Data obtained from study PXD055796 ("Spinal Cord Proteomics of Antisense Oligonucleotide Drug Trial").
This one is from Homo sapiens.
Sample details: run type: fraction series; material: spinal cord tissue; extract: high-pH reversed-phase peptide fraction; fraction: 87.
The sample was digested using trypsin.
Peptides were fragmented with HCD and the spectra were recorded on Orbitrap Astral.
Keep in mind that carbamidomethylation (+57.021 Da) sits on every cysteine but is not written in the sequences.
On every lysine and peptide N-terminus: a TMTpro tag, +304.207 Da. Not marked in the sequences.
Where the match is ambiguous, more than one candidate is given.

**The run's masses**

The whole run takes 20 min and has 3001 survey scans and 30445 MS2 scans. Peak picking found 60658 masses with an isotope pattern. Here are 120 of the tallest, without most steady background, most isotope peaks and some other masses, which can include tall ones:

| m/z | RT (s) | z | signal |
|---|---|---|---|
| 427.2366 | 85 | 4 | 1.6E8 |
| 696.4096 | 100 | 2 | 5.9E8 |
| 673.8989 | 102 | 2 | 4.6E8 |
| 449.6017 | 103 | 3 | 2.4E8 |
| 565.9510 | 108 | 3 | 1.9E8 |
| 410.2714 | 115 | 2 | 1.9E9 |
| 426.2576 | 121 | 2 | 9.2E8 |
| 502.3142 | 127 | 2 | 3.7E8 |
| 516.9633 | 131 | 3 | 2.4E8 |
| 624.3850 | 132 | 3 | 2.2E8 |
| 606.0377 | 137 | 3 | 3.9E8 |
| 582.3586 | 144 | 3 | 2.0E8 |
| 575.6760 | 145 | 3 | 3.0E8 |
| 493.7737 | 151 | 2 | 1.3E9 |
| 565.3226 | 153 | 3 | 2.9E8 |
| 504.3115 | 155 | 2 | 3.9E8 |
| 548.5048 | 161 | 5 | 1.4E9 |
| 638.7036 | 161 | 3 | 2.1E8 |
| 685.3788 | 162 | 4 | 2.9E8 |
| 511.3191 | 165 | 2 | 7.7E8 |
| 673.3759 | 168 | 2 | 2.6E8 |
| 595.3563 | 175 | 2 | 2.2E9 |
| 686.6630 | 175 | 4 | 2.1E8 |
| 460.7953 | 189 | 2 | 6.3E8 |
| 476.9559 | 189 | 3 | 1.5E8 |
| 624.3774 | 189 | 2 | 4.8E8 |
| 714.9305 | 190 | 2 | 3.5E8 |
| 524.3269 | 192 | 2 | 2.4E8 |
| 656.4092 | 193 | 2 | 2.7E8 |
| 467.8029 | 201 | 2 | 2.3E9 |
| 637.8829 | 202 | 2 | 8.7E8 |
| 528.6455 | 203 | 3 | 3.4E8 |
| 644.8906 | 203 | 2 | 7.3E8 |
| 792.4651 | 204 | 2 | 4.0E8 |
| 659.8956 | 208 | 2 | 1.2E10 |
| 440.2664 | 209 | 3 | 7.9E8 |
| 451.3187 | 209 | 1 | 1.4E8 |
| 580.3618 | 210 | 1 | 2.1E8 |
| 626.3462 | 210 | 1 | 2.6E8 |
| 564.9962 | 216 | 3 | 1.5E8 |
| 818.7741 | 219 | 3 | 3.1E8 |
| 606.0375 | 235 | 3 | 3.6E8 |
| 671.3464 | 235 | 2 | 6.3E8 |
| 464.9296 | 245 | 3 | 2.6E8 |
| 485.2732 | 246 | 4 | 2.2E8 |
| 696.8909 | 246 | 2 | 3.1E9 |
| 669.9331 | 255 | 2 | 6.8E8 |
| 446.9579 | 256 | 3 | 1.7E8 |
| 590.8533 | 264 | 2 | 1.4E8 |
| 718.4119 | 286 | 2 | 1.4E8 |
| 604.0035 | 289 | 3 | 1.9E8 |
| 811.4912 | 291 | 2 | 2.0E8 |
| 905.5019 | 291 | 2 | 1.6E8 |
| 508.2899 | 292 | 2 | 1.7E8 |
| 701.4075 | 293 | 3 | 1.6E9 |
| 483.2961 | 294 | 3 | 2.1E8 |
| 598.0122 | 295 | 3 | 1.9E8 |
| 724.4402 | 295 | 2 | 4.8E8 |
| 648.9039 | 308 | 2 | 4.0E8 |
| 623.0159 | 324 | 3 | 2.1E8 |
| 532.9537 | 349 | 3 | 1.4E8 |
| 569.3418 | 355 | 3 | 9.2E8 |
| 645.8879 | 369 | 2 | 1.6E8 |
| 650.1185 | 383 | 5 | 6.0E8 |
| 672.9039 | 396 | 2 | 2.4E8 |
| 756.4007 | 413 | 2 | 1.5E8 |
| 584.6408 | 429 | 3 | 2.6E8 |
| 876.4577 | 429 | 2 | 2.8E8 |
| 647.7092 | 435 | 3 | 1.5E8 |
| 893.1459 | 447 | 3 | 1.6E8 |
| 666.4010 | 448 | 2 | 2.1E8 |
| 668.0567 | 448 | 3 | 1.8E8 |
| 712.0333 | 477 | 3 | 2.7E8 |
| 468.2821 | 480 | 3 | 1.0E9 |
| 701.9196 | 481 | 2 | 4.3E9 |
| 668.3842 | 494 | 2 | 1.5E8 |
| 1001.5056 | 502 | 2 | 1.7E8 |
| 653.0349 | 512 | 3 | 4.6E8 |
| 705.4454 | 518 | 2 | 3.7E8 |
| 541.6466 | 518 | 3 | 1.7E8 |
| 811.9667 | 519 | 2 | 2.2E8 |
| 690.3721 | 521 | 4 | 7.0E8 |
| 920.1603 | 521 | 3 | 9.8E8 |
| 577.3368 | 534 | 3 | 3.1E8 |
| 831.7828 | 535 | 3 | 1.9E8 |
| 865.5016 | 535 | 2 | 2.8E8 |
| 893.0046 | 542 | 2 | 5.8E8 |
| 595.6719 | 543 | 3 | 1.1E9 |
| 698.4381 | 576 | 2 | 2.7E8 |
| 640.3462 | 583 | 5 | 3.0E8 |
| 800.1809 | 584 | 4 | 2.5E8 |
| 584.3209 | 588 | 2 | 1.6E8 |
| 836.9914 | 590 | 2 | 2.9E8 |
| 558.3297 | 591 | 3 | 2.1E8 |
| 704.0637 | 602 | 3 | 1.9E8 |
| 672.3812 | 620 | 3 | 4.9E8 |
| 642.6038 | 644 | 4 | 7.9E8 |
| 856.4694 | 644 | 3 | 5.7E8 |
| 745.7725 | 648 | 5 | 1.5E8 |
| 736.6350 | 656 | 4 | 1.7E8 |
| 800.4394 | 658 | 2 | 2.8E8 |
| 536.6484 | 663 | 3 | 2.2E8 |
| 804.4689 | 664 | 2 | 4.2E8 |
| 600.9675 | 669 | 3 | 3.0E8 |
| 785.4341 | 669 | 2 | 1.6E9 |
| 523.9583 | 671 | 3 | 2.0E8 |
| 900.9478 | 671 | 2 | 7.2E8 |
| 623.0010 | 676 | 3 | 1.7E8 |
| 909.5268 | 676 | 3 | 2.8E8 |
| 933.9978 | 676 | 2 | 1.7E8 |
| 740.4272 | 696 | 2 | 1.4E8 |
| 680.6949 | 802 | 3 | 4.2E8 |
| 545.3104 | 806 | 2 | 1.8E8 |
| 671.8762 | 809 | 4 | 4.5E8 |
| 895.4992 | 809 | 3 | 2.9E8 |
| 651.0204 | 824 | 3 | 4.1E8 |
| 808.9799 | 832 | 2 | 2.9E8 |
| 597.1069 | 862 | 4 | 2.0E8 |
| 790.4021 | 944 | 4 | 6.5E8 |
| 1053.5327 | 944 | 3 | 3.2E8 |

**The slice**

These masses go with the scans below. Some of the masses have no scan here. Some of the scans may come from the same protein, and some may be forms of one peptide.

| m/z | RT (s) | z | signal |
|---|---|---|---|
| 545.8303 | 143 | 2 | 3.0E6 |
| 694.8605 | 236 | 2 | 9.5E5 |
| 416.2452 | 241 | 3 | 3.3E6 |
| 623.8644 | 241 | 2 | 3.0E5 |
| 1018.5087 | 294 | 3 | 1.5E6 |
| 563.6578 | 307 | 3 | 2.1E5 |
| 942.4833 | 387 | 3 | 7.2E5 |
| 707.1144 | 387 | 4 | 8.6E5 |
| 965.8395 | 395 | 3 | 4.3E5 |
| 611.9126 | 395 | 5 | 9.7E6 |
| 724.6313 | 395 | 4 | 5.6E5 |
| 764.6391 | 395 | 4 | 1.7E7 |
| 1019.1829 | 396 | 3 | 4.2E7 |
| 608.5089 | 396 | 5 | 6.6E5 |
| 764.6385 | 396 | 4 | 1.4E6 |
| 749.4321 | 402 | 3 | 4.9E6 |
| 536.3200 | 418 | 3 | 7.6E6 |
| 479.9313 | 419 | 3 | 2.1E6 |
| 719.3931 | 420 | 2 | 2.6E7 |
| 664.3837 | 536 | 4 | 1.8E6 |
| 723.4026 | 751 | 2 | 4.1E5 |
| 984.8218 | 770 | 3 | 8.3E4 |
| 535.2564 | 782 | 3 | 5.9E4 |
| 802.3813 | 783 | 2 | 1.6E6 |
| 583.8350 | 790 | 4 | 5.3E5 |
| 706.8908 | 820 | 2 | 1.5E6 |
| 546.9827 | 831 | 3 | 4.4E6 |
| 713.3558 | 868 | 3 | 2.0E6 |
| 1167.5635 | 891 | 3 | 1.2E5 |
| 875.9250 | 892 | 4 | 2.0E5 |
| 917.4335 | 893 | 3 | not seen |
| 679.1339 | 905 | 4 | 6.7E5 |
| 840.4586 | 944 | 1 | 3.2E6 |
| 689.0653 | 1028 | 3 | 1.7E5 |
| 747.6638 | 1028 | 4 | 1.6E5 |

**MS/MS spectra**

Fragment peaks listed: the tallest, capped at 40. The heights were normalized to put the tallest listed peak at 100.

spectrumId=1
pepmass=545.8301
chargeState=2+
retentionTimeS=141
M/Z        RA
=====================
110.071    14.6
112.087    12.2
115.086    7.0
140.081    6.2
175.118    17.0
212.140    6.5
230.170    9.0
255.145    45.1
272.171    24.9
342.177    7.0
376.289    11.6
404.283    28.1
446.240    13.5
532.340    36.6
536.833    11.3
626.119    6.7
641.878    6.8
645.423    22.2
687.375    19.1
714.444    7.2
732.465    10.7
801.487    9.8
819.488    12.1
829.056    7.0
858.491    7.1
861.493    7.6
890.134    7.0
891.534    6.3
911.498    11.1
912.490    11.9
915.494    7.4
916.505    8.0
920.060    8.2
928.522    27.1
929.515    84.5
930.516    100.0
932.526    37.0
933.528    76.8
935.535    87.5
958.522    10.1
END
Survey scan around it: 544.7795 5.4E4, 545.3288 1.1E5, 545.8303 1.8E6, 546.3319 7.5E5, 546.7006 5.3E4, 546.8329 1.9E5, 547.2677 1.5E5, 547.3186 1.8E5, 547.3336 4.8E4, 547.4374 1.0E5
Peaks accounted for: 112.087 (Imm-R-NH3) | 175.118 (y1) | 255.145 (y2-NH3) | 272.171 (y2) | 342.177 (y3-NH3) | 376.289 (a1) | 404.283 (b1) | 446.240 (y4) | 532.340 (b2) | 645.423 (b3) | 687.375 (y6) | 714.444 (b4-H2O) | 732.465 (b4) | 801.487 (b5-H2O) | 819.488 (b5)
Matches:
1. VQLSSPR, confident

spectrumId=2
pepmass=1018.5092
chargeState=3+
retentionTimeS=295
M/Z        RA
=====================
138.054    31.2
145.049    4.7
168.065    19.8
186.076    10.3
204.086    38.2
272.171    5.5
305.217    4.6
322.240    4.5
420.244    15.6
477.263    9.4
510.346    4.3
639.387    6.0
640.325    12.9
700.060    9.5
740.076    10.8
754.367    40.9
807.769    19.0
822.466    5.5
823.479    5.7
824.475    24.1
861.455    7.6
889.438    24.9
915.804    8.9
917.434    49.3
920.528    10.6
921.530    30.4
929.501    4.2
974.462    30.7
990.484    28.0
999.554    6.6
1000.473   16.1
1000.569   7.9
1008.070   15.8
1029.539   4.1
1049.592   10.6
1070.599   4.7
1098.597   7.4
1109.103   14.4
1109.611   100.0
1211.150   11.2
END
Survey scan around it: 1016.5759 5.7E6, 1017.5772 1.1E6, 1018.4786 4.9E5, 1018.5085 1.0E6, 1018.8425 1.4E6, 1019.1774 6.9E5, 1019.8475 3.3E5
Peaks accounted for: none
Matches: unknown

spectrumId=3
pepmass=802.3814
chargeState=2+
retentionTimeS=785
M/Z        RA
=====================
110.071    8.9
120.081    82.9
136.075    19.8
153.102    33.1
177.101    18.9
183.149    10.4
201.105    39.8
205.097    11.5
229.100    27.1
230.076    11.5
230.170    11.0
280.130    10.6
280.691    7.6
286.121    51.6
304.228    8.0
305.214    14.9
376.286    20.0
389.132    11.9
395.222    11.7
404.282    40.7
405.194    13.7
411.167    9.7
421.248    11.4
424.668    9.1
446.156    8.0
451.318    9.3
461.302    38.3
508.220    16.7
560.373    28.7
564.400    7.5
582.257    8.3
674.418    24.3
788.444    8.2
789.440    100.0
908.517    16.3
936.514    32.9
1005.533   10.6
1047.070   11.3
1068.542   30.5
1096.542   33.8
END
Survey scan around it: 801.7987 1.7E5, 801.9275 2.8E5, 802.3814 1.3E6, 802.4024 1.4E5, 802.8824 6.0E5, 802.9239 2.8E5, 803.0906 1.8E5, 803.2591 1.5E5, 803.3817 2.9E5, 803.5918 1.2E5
Peaks accounted for: 120.081 (Imm-F) | 201.105 (int(PM-CO)) | 205.097 (y2-H2O) | 229.100 (int(PM)) | 230.076 (int(ND)) | 280.130 (y3) | 286.121 (int(PMG)) | 305.214 (whole tag) | 376.286 (a1) | 389.132 (int(CPM)) | 404.282 (b1) | 411.167 (y4) | 446.156 (int(CPMG)) | 461.302 (b2) | 508.220 (y5) | 560.373 (b3) | 674.418 (b4) | 789.440 (b5) | 908.517 (a6) | 936.514 (b6) | 1068.542 (a7) | 1096.542 (b7)
Matches:
1. VGVNDFCPMGFG, confident

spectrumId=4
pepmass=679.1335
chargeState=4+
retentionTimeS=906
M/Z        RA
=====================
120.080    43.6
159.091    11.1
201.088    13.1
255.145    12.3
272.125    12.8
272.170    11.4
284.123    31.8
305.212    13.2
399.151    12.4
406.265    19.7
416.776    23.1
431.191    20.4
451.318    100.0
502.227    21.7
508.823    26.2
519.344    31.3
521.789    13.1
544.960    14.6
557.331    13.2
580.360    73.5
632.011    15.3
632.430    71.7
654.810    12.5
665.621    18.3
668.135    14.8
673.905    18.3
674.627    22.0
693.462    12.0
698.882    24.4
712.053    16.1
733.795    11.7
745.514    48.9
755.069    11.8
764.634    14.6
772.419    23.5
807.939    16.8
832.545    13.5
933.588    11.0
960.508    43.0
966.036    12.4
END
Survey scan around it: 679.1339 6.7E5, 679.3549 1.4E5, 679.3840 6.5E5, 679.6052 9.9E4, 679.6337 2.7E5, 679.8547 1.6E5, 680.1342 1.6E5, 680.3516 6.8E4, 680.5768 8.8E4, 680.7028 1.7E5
Peaks accounted for: 120.080 (Imm-F) | 201.088 (int(AE)) | 272.125 (int(AEA)) | 284.123 (int(DPA)) | 305.212 (whole tag) | 399.151 (int(DPAD)) | 406.265 (b1) | 431.191 (int(PADF)) | 451.318 (y1) | 502.227 (int(PADFA)) | 519.344 (b2) | 580.360 (y2) | 632.430 (b3) | 674.627 (precursor-H2O⁴⁺) | 698.882 (y10²⁺) | 745.514 (b4) | 832.545 (b5) | 933.588 (b6)
Matches:
1. TILLSTTDPADFAVAEALEK, fairly confident

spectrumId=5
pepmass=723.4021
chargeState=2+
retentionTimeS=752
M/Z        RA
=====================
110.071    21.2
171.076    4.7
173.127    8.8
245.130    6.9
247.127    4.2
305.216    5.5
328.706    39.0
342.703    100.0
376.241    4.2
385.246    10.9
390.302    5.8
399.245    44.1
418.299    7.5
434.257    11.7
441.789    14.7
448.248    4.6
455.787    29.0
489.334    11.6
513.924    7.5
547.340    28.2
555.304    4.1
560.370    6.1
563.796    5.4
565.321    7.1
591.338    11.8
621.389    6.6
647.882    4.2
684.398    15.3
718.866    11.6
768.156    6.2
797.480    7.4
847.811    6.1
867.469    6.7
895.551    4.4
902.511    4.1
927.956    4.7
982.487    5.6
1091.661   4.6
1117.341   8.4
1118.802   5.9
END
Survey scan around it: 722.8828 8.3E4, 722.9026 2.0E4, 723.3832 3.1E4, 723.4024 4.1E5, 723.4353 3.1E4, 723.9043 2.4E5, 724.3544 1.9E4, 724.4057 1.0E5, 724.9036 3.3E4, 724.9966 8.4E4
Peaks accounted for: 110.071 (Imm-H) | 247.127 (y2) | 305.216 (whole tag) | 434.257 (b1) | 455.787 (b5²⁺) | 547.340 (b2) | 591.338 (b8-H2O²⁺) | 647.882 (b9-H2O²⁺) | 684.398 (b3) | 797.480 (b4)
Matches:
1. ELHLLMASLD, confident

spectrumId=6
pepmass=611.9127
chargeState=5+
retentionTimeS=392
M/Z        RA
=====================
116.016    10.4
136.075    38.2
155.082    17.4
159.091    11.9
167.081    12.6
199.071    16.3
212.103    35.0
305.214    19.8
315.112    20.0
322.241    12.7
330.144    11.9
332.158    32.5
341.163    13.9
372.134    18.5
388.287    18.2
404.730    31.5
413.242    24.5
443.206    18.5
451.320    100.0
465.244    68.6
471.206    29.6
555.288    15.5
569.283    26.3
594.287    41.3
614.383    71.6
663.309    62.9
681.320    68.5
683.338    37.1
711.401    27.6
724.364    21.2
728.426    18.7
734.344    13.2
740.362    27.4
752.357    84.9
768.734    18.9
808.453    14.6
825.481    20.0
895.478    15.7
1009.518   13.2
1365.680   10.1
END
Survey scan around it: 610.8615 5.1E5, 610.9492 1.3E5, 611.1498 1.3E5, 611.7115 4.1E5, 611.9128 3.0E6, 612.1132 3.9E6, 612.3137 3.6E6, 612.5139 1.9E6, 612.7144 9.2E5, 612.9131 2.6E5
Peaks accounted for: 136.075 (Imm-Y) | 155.082 (int(PG)) | 159.091 (Imm-W) | 212.103 (int(NP)) | 305.214 (whole tag) | 315.112 (int(PGC)) | 372.134 (int(PGCG)) | 404.730 (y4-NH3²⁺) | 413.242 (y4²⁺) | 451.320 (y1) | 465.244 (b1) | 594.287 (b2) | 614.383 (y2) | 663.309 (b3-H2O) | 681.320 (b3) | 711.401 (y3-NH3) | 724.364 (a4) | 728.426 (y3) | 734.344 (b4-H2O) | 752.357 (b4) | 768.734 (y17³⁺) | 808.453 (y4-NH3) | 825.481 (y4)
Matches:
1. CESAPGCGVWQRPVIDNPNYK, fairly confident

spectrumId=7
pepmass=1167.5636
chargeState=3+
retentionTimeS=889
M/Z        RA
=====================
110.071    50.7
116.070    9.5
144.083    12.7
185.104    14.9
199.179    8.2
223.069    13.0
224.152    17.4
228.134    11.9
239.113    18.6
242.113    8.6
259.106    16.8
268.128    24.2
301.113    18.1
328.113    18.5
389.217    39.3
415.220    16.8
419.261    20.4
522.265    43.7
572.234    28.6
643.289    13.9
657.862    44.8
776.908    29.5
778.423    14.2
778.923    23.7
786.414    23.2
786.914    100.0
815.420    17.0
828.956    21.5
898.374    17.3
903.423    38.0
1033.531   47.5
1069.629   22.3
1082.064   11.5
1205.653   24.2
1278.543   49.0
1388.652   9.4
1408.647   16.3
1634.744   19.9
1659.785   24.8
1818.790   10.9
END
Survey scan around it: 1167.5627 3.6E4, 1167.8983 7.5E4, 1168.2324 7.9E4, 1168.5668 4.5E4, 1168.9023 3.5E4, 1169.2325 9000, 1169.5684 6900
Peaks accounted for: 110.071 (Imm-H) | 415.220 (int(VLSD)) | 419.261 (b1) | 522.265 (y4) | 776.908 (b11-H2O²⁺) | 898.374 (y7) | 1205.653 (b8) | 1278.543 (y11-NH3) | 1408.647 (y12)
Matches:
1. NCVVLSDIHIDIMDYIQPATCTDAEFR, tentative

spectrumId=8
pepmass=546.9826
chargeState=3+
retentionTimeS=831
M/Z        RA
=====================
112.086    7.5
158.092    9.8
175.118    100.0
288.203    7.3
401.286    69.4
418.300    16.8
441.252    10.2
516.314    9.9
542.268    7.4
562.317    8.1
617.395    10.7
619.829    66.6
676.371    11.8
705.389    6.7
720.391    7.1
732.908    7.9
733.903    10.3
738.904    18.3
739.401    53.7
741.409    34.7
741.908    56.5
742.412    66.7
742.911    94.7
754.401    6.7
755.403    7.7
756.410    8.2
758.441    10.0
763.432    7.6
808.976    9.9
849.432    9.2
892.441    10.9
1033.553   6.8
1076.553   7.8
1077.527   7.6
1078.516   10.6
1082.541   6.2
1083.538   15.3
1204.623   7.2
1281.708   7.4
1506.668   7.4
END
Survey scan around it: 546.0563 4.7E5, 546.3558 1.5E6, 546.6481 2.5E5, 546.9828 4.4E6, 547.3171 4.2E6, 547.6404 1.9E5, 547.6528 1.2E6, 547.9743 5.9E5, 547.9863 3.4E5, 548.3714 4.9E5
Peaks accounted for: 112.086 (Imm-R-NH3) | 158.092 (y1-NH3) | 175.118 (y1) | 288.203 (y2) | 401.286 (y3) | 418.300 (b1) | 516.314 (y4) | 617.395 (b3) | 741.409 (y6-NH3) | 758.441 (y6) | 892.441 (y7-NH3) | 1076.553 (y9-NH3) | 1204.623 (y10-NH3)
Matches:
1. IQAIELEDLLR and a sodium ion in place of a proton (+21.982 Da), position not fixed by the fragments, fairly confident

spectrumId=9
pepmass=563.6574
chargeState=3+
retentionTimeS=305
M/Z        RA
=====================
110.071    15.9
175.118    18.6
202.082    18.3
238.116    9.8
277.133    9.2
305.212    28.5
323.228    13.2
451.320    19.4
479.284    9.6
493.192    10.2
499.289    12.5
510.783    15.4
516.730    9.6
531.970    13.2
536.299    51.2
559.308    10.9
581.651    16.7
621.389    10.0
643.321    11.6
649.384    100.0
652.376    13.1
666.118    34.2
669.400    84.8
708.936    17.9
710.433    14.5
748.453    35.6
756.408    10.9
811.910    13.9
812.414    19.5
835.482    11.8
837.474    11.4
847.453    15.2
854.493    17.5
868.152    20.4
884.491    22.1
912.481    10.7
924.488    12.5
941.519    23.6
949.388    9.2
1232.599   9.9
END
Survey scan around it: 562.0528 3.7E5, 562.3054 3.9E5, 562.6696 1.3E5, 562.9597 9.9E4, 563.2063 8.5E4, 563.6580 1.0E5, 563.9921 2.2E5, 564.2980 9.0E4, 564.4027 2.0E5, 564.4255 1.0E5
Peaks accounted for: 175.118 (y1) | 202.082 (int(SN)) | 305.212 (whole tag) | 479.284 (b2) | 536.299 (b3) | 621.389 (a4) | 649.384 (b4) | 652.376 (y6-NH3) | 669.400 (y6) | 748.453 (b5) | 835.482 (b6) | 837.474 (y8-NH3) | 854.493 (y8) | 924.488 (y9-NH3) | 941.519 (y9)
Matches:
1. SSGLVSNAPGVQIR, confident

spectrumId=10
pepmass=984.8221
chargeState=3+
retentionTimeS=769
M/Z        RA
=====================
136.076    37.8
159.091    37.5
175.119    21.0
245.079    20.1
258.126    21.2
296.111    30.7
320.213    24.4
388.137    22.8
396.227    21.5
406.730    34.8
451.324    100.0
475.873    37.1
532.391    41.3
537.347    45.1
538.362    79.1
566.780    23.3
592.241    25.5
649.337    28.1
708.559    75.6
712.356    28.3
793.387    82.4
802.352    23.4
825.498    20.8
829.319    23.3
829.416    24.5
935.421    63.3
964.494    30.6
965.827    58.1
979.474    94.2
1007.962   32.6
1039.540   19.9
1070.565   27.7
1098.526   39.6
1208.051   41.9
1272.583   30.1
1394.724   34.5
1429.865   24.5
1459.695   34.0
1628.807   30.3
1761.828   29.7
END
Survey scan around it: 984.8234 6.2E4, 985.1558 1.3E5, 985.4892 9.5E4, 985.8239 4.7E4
Peaks accounted for: 136.076 (Imm-Y) | 159.091 (Imm-W) | 451.324 (y1) | 538.362 (y2) | 793.387 (b10²⁺) | 1070.565 (y6) | 1208.051 (b17²⁺)
Matches:
1. DDRDSPVFWYAPECLMQSK, tentative

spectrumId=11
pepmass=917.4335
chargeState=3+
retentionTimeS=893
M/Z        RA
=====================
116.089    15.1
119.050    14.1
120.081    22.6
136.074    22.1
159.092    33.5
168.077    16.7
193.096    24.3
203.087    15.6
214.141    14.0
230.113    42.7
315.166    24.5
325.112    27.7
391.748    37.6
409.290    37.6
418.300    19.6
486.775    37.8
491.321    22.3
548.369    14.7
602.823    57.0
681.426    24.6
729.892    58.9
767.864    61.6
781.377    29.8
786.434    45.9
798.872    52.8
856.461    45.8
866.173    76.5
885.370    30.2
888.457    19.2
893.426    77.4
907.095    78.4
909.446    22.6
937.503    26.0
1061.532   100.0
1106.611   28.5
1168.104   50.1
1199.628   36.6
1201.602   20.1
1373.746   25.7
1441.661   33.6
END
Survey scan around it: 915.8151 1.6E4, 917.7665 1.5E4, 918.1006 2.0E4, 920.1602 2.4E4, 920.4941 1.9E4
Peaks accounted for: none
Matches: none found

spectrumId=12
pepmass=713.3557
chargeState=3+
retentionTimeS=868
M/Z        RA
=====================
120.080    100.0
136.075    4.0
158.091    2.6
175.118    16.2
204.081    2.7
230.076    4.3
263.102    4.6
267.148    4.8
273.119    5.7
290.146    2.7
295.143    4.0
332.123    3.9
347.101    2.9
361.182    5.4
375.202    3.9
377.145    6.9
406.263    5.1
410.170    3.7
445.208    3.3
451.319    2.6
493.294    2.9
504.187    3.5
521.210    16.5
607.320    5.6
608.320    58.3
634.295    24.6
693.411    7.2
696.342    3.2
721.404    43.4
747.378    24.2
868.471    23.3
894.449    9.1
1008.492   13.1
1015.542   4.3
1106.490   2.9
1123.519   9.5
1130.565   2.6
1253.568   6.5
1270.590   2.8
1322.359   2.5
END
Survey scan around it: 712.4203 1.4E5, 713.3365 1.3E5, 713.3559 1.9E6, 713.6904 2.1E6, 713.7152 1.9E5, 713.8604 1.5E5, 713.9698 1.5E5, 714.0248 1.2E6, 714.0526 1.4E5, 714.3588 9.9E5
Peaks accounted for: 120.080 (Imm-F) | 158.091 (y1-NH3) | 175.118 (y1) | 230.076 (int(DN)) | 263.102 (int(FD)) | 267.148 (int(FF-CO)) | 273.119 (y2-NH3) | 290.146 (y2) | 295.143 (int(FF)) | 347.101 (int(CAD)) | 361.182 (y3) | 375.202 (int(NFI)) | 377.145 (int(FDN)) | 406.263 (b1) | 410.170 (int(FFD)) | 493.294 (b2) | 504.187 (y4-NH3) | 521.210 (y4) | 608.320 (b3) | 634.295 (y5) | 693.411 (a4) | 721.404 (b4) | 747.378 (y6) | 868.471 (b5) | 894.449 (y7) | 1008.492 (y8) | 1015.542 (b6) | 1106.490 (y9-NH3) | 1123.519 (y9) | 1130.565 (b7) | 1253.568 (y10-NH3) | 1270.590 (y10)
Matches:
1. TSDIFFDNFIICADR, confident

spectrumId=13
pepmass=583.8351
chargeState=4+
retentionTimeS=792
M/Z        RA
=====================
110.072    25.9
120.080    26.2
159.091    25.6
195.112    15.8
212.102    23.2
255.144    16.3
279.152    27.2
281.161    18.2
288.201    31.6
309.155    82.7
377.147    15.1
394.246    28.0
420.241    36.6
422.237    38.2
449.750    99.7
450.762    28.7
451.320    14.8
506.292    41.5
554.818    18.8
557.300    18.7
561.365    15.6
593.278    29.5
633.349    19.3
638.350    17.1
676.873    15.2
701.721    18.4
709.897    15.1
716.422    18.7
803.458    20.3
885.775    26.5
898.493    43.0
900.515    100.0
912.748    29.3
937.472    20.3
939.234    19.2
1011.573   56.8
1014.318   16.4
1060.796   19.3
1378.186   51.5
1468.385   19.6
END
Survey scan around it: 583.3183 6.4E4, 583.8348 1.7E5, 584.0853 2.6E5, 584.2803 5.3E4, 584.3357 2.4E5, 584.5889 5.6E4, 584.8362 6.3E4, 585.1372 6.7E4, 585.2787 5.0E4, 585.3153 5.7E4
Peaks accounted for: 110.072 (Imm-H) | 195.112 (int(PP)) | 212.102 (int(PN)) | 279.152 (b2²⁺) | 288.201 (y2) | 309.155 (int(PPN)) | 420.241 (b1) | 422.237 (int(IPPN)) | 449.750 (b5²⁺) | 450.762 (y8²⁺) | 506.292 (b6²⁺) | 554.818 (b7²⁺) | 557.300 (b2) | 716.422 (y6) | 803.458 (y7) | 898.493 (b5) | 900.515 (y8) | 1011.573 (b6)
Matches:
1. N(deam)HLVEIPPNLPSSLVELR, confident

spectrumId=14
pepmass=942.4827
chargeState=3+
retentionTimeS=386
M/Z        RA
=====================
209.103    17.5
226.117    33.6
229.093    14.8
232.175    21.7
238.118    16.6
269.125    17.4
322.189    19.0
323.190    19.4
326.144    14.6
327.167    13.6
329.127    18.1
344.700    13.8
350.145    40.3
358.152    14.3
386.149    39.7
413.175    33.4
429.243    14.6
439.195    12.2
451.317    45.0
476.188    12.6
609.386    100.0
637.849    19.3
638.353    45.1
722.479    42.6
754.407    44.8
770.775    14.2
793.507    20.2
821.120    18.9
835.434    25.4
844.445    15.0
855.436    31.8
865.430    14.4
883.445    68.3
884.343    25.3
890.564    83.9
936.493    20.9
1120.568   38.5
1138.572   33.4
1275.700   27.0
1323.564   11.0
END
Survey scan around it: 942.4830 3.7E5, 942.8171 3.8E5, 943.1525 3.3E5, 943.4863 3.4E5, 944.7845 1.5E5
Peaks accounted for: 226.117 (int(APG)) | 229.093 (int(GGGG)) | 269.125 (int(PGGG)) | 326.144 (int(PGGGG)) | 329.127 (int(ACP)) | 386.149 (int(PGAC)) | 413.175 (int(PGGGGS)) | 451.317 (y1) | 609.386 (y3) | 638.353 (y10²⁺) | 722.479 (y4) | 754.407 (b5) | 793.507 (y5) | 835.434 (y16-H2O²⁺) | 844.445 (y16²⁺) | 865.430 (b6-H2O) | 883.445 (b6) | 890.564 (y6) | 936.493 (precursor-H2O³⁺) | 1120.568 (b9-H2O) | 1138.572 (b9) | 1275.700 (y10)
Matches:
1. SSFGAEPSAPGGGGSPGACPALGTK, fairly confident

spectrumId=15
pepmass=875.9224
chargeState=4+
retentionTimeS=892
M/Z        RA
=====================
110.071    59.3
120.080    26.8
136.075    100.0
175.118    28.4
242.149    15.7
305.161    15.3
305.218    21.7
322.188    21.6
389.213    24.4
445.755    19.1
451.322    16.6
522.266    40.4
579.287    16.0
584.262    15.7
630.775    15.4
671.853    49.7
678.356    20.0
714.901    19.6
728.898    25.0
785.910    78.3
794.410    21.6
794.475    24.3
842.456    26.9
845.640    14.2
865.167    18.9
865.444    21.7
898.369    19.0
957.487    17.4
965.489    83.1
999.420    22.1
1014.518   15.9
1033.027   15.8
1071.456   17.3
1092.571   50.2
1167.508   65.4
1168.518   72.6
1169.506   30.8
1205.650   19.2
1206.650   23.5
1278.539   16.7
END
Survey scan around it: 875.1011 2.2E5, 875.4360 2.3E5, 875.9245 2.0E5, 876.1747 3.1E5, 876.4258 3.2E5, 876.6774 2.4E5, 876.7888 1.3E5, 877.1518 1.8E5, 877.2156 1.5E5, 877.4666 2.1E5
Peaks accounted for: 110.071 (Imm-H) | 120.080 (Imm-F) | 136.075 (Imm-Y) | 175.118 (y1) | 242.149 (int(IQ)) | 305.161 (y2-NH3) | 322.188 (y2) | 522.266 (y4) | 579.287 (b2) | 584.262 (y10²⁺) | 671.853 (b9²⁺) | 678.356 (b3) | 785.910 (b11²⁺) | 842.456 (b12²⁺) | 898.369 (y7) | 965.489 (b14²⁺) | 999.420 (y8) | 1092.571 (b7) | 1167.508 (y10) | 1168.518 (y10 iso1) | 1205.650 (b8) | 1206.650 (b8 iso1) | 1278.539 (y11-NH3)
Matches:
1. NCVVLSDIHIDIMDYIQPATCTDAEFR, confident

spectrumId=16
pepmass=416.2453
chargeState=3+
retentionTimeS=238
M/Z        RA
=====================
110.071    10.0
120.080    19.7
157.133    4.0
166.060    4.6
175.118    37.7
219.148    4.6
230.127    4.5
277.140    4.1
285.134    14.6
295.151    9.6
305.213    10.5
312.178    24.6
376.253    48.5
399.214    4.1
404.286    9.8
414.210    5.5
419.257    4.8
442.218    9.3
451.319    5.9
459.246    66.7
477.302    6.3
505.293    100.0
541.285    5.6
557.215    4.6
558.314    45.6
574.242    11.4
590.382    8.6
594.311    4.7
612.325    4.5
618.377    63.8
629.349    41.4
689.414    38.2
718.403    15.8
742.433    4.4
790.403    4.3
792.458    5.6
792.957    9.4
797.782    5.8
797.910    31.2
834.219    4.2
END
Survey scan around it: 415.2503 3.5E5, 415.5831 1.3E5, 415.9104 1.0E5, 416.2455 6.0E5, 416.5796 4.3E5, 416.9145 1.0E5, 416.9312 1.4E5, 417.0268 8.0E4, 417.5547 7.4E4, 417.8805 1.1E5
Peaks accounted for: 110.071 (Imm-H) | 120.080 (Imm-F) | 175.118 (y1) | 230.127 (y3²⁺) | 285.134 (int(FH)) | 295.151 (y2-NH3) | 305.213 (whole tag) | 312.178 (y2) | 376.253 (b1) | 442.218 (y3-NH3) | 459.246 (y3) | 477.302 (a2) | 505.293 (b2) | 541.285 (y4-NH3) | 558.314 (y4) | 590.382 (a3) | 612.325 (y5-NH3) | 618.377 (b3) | 629.349 (y5) | 689.414 (b4) | 742.433 (y6)
Matches:
1. AELAVFHR, confident

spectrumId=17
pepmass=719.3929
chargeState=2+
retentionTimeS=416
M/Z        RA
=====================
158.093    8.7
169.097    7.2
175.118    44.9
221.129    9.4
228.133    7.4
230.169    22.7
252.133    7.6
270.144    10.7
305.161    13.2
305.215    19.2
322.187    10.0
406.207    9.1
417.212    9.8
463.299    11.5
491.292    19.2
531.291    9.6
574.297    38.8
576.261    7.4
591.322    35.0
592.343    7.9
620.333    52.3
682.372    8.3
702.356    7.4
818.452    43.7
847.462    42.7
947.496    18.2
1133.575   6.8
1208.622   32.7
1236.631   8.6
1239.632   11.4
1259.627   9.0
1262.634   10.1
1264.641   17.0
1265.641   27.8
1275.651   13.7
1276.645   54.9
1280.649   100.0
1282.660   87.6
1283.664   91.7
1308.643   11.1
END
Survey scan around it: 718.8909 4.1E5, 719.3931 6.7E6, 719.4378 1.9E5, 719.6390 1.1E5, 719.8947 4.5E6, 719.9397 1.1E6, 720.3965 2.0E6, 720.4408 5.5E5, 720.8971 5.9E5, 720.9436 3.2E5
Peaks accounted for: 158.093 (y1-NH3) | 175.118 (y1) | 252.133 (int(PAT-H2O)) | 270.144 (int(PAT)) | 305.161 (y2-NH3) | 305.215 (whole tag) | 322.187 (y2) | 406.207 (y3-NH3) | 417.212 (int(PATF)) | 463.299 (a1) | 491.292 (b1) | 574.297 (y5-NH3) | 591.322 (y5) | 592.343 (a2) | 620.333 (b2) | 702.356 (y6-NH3) | 818.452 (y7) | 847.462 (b4) | 947.496 (y8)
Matches:
1. WEVQPATFR, confident

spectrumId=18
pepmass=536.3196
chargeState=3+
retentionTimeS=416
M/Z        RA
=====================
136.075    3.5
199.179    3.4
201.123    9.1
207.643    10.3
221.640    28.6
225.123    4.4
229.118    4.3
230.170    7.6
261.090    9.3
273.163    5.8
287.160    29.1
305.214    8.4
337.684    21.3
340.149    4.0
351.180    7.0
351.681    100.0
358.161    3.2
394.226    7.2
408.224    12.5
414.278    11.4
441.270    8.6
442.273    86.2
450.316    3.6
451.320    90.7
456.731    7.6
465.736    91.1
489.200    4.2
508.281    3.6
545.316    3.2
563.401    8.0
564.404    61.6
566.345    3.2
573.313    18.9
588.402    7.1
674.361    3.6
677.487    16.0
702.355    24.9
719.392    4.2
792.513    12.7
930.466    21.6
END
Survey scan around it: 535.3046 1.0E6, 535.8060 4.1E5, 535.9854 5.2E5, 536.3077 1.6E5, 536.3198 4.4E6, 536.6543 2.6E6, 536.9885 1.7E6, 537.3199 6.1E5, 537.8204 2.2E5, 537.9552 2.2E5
Peaks accounted for: 201.123 (int(ID-CO)) | 221.640 (b1²⁺) | 229.118 (int(ID)) | 261.090 (int(ME)) | 287.160 (b2²⁺) | 305.214 (whole tag) | 340.149 (int(EID-H2O)) | 351.681 (b3²⁺) | 358.161 (int(EID)) | 408.224 (b4²⁺) | 414.278 (a1) | 442.273 (b1) | 451.320 (y1) | 456.731 (b5-H2O²⁺) | 465.736 (b5²⁺) | 489.200 (int(MEID)) | 545.316 (a2) | 564.404 (y2) | 573.313 (b2) | 674.361 (a3) | 677.487 (y3) | 702.355 (b3) | 792.513 (y4) | 930.466 (b5)
Matches:
1. HMEIDIIK, confident

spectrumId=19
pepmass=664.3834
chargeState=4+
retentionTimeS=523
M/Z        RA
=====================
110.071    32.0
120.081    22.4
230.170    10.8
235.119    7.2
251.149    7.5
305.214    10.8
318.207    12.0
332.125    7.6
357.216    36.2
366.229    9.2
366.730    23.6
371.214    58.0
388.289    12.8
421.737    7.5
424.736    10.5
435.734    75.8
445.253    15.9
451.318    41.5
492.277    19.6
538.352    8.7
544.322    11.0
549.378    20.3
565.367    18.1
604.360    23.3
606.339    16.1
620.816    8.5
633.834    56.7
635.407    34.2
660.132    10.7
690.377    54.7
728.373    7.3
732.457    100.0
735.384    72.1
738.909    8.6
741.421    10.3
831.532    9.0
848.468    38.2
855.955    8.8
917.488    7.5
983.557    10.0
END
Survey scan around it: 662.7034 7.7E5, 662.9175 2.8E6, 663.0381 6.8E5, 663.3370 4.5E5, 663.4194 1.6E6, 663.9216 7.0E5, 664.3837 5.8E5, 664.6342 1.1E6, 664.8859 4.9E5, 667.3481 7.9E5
Peaks accounted for: 110.071 (Imm-H) | 235.119 (int(PH)) | 251.149 (int(HL)) | 305.214 (whole tag) | 318.207 (y3²⁺) | 366.730 (y4²⁺) | 371.214 (b4²⁺) | 435.734 (b5²⁺) | 445.253 (int(LPPH)) | 451.318 (y1) | 492.277 (b6²⁺) | 538.352 (y2) | 544.322 (int(PPHLV)) | 604.360 (b3) | 633.834 (b9²⁺) | 635.407 (y3) | 660.132 (precursor-NH3⁴⁺) | 690.377 (b10²⁺) | 732.457 (y4) | 738.909 (b11²⁺) | 741.421 (b4) | 831.532 (y5) | 855.955 (b13²⁺) | 983.557 (b6)
Matches:
1. LEGHELPADLPPHLVPPSK, confident

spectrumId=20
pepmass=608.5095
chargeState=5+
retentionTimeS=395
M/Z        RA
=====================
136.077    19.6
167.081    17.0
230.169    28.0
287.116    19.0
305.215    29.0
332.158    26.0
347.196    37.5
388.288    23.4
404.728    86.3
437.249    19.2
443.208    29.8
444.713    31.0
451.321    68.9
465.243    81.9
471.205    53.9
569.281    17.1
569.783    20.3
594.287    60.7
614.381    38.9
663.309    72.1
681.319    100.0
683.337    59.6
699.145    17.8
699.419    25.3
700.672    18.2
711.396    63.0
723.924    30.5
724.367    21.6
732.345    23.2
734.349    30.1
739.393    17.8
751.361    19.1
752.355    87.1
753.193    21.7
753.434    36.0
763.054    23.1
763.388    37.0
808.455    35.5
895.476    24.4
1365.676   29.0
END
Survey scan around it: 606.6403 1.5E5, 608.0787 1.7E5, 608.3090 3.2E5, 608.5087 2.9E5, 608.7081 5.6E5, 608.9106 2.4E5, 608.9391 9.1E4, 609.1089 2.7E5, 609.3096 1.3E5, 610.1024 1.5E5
Peaks accounted for: 136.077 (Imm-Y) | 305.215 (whole tag) | 404.728 (y4²⁺) | 437.249 (a1) | 451.321 (y1) | 465.243 (b1) | 594.287 (b2) | 614.381 (y2) | 663.309 (b3-H2O) | 681.319 (b3) | 711.396 (y3) | 734.349 (b4-H2O) | 752.355 (b4) | 763.054 (y17³⁺) | 763.388 (y17³⁺ iso1) | 808.455 (y4)
Matches:
1. CESAPGCGVWQRPVIDNPN(-nh3)YK, tentative

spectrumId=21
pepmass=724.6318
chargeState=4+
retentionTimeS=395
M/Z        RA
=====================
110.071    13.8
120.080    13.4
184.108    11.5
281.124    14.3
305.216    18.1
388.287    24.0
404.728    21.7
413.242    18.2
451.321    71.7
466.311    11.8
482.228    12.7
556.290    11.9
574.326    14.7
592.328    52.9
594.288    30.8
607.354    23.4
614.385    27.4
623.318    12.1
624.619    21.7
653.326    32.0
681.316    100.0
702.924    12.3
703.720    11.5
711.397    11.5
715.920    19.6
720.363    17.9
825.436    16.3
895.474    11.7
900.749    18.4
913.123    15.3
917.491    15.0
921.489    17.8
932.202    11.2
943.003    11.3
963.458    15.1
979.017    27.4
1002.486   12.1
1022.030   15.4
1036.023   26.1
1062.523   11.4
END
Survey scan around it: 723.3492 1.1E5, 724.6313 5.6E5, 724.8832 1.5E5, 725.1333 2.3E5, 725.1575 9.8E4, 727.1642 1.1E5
Compared with scan 6, this peptide measures about 160.03 Da lighter. The two peak together, so the shorter may have broken off the longer in the ion source. Recurring here: that scan's y1, y2 and y4²⁺. Moved by the same mass: that scan's b4 to 592.328 (b3 here).
Peaks accounted for: 305.216 (whole tag) | 404.728 (y4-NH3²⁺) | 413.242 (y4²⁺) | 451.321 (y1) | 592.328 (b3) | 614.385 (y2) | 711.397 (y3-NH3) | 921.489 (b14²⁺) | 963.458 (b7) | 1036.023 (b16²⁺) | 1062.523 (b8)
Matches:
1. ESAPGCGVWQRPVIDNPNYK, fairly confident

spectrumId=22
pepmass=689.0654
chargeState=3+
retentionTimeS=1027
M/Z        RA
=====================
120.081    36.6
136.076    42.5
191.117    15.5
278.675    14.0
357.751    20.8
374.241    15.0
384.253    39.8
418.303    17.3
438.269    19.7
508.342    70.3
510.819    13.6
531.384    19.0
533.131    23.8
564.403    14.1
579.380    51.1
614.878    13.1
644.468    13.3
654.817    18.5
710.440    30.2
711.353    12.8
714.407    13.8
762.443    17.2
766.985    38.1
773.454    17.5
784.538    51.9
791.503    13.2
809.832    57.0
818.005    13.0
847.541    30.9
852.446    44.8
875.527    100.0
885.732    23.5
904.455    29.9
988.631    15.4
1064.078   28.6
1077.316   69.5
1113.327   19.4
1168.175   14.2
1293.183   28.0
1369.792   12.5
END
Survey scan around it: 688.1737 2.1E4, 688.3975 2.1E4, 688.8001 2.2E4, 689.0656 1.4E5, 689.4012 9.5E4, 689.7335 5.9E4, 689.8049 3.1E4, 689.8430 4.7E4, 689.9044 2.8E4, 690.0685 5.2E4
Peaks accounted for: 120.081 (Imm-F) | 136.076 (Imm-Y) | 418.303 (b1) | 508.342 (y2) | 531.384 (b2) | 579.380 (y3) | 644.468 (b3) | 711.353 (y10²⁺) | 847.541 (a5) | 875.527 (b5) | 988.631 (b6)
Matches:
1. LILACIMGYFAGK, confident

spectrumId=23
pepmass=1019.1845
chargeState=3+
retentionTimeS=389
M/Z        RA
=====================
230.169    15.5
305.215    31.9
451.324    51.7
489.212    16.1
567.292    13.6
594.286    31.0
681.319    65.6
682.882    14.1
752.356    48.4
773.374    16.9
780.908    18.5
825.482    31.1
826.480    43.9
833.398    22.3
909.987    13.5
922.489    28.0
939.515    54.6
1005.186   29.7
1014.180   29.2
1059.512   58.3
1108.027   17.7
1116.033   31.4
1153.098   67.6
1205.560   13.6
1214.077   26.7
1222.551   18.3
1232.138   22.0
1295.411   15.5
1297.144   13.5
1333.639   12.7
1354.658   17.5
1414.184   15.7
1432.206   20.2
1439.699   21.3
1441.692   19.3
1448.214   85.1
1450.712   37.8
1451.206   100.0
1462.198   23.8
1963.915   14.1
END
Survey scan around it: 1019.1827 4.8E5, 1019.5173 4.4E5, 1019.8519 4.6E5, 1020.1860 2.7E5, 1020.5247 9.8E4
The same neutral mass as scan 6, in a different charge state and at about the same time. The peaks in common include scan 6's b2, b3, b4, y1 and y4.
Peaks accounted for: 305.215 (whole tag) | 451.324 (y1) | 489.212 (int(NPNY)) | 594.286 (b2) | 681.319 (b3) | 752.356 (b4) | 825.482 (y4) | 922.489 (y5-NH3) | 939.515 (y5) | 1116.033 (b17²⁺) | 1222.551 (b9)
Matches:
1. CESAPGCGVWQRPVIDNPNYK, fairly confident

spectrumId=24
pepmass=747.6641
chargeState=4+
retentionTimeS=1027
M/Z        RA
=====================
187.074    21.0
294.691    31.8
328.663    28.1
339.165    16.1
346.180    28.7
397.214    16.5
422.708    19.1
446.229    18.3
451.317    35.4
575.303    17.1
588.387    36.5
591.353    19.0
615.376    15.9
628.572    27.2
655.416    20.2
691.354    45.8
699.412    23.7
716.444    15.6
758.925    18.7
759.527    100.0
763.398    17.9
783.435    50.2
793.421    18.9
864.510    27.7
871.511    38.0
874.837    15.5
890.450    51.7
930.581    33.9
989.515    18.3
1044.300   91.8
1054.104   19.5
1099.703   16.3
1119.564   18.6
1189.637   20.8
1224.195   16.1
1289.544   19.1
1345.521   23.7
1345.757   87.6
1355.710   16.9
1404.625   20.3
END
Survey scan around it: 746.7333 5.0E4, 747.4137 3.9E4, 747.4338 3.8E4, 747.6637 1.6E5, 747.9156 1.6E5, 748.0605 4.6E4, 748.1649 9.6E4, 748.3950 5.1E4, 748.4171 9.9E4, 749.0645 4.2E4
Peaks accounted for: 294.691 (y2²⁺) | 451.317 (y1) | 691.354 (b3) | 699.412 (y3-H2O) | 871.511 (y13²⁺) | 890.450 (b5) | 989.515 (b6)
Matches:
1. EQEAQVEQLLGMVEGLVLEHK, fairly confident

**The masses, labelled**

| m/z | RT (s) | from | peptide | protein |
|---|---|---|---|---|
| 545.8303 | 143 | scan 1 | VQLSSPR | MAN2C1 |
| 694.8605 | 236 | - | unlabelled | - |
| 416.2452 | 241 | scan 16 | AELAVFHR | MAN2C1 |
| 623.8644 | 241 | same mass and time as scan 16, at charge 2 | AELAVFHR | MAN2C1 |
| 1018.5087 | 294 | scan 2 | unlabelled | - |
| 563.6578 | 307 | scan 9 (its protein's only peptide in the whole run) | SSGLVSNAPGVQIR | LCAT (rests on one peptide) |
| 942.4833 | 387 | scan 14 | SSFGAEPSAPGGGGSPGACPALGTK | RTN3 |
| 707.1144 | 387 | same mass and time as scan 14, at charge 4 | SSFGAEPSAPGGGGSPGACPALGTK | RTN3 |
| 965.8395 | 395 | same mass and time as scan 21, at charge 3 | ESAPGCGVWQRPVIDNPNYK | CANX |
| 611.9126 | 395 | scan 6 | CESAPGCGVWQRPVIDNPNYK | CANX |
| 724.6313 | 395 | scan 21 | ESAPGCGVWQRPVIDNPNYK | CANX |
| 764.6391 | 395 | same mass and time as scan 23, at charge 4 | CESAPGCGVWQRPVIDNPNYK | CANX |
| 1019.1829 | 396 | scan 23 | CESAPGCGVWQRPVIDNPNYK | CANX |
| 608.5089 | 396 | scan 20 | CESAPGCGVWQRPVIDNPN(-nh3)YK (only a guess) | CANX, if the peptide is right |
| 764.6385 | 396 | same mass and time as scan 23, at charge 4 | CESAPGCGVWQRPVIDNPNYK | CANX |
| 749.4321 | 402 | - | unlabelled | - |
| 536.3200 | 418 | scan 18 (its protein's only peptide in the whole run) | HMEIDIIK | VPS26B (rests on one peptide) |
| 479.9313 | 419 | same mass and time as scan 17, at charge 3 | WEVQPATFR | BGN |
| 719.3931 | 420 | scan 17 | WEVQPATFR | BGN |
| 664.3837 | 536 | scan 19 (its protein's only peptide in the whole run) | LEGHELPADLPPHLVPPSK | EHD1 (rests on one peptide) |
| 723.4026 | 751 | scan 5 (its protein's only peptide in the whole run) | ELHLLMASLD | KATNB1 (rests on one peptide) |
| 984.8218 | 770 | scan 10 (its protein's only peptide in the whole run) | DDRDSPVFWYAPECLMQSK (uncertain) | JAK1, if the peptide is right (rests on one peptide) |
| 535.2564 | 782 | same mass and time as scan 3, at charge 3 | VGVNDFCPMGFG | BGN |
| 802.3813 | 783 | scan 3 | VGVNDFCPMGFG | BGN |
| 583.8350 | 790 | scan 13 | N(deam)HLVEIPPNLPSSLVELR | BGN |
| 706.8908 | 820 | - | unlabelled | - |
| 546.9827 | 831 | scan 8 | IQAIELEDLLR, carrying a sodium ion in place of a proton (+21.982 Da) at an undetermined site | BGN |
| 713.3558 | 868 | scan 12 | TSDIFFDNFIICADR | CANX |
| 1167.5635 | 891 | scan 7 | NCVVLSDIHIDIMDYIQPATCTDAEFR (uncertain) | COPB1, if the peptide is right |
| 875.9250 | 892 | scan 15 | NCVVLSDIHIDIMDYIQPATCTDAEFR | COPB1 |
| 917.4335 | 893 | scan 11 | unlabelled | - |
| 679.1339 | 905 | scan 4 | TILLSTTDPADFAVAEALEK | AFDN |
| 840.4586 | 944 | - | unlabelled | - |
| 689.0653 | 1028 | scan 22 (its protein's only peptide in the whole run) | LILACIMGYFAGK | OCIAD1 (rests on one peptide) |
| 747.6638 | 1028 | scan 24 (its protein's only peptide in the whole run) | EQEAQVEQLLGMVEGLVLEHK | GIMAP1 (rests on one peptide) |

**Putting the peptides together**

- Scans 1 and 16: 2 peptides of Alpha-mannosidase 2C1 (MAN2C1, Q9NTJ4). These scans cover residues 176-183 and 488-494 of its 1040 residues.
- Scans 3, 8, 13 and 17: 4 peptides of Biglycan (BGN, P21810). These scans cover residues 148-165, 241-251, 315-326 and 345-353 of its 368 residues.
- Scans 6, 12, 21 and 23: 3 peptides of Calnexin (CANX, P27824). These scans cover residues 360-380 and 430-444 of its 592 residues. Scan 20 may belong here too.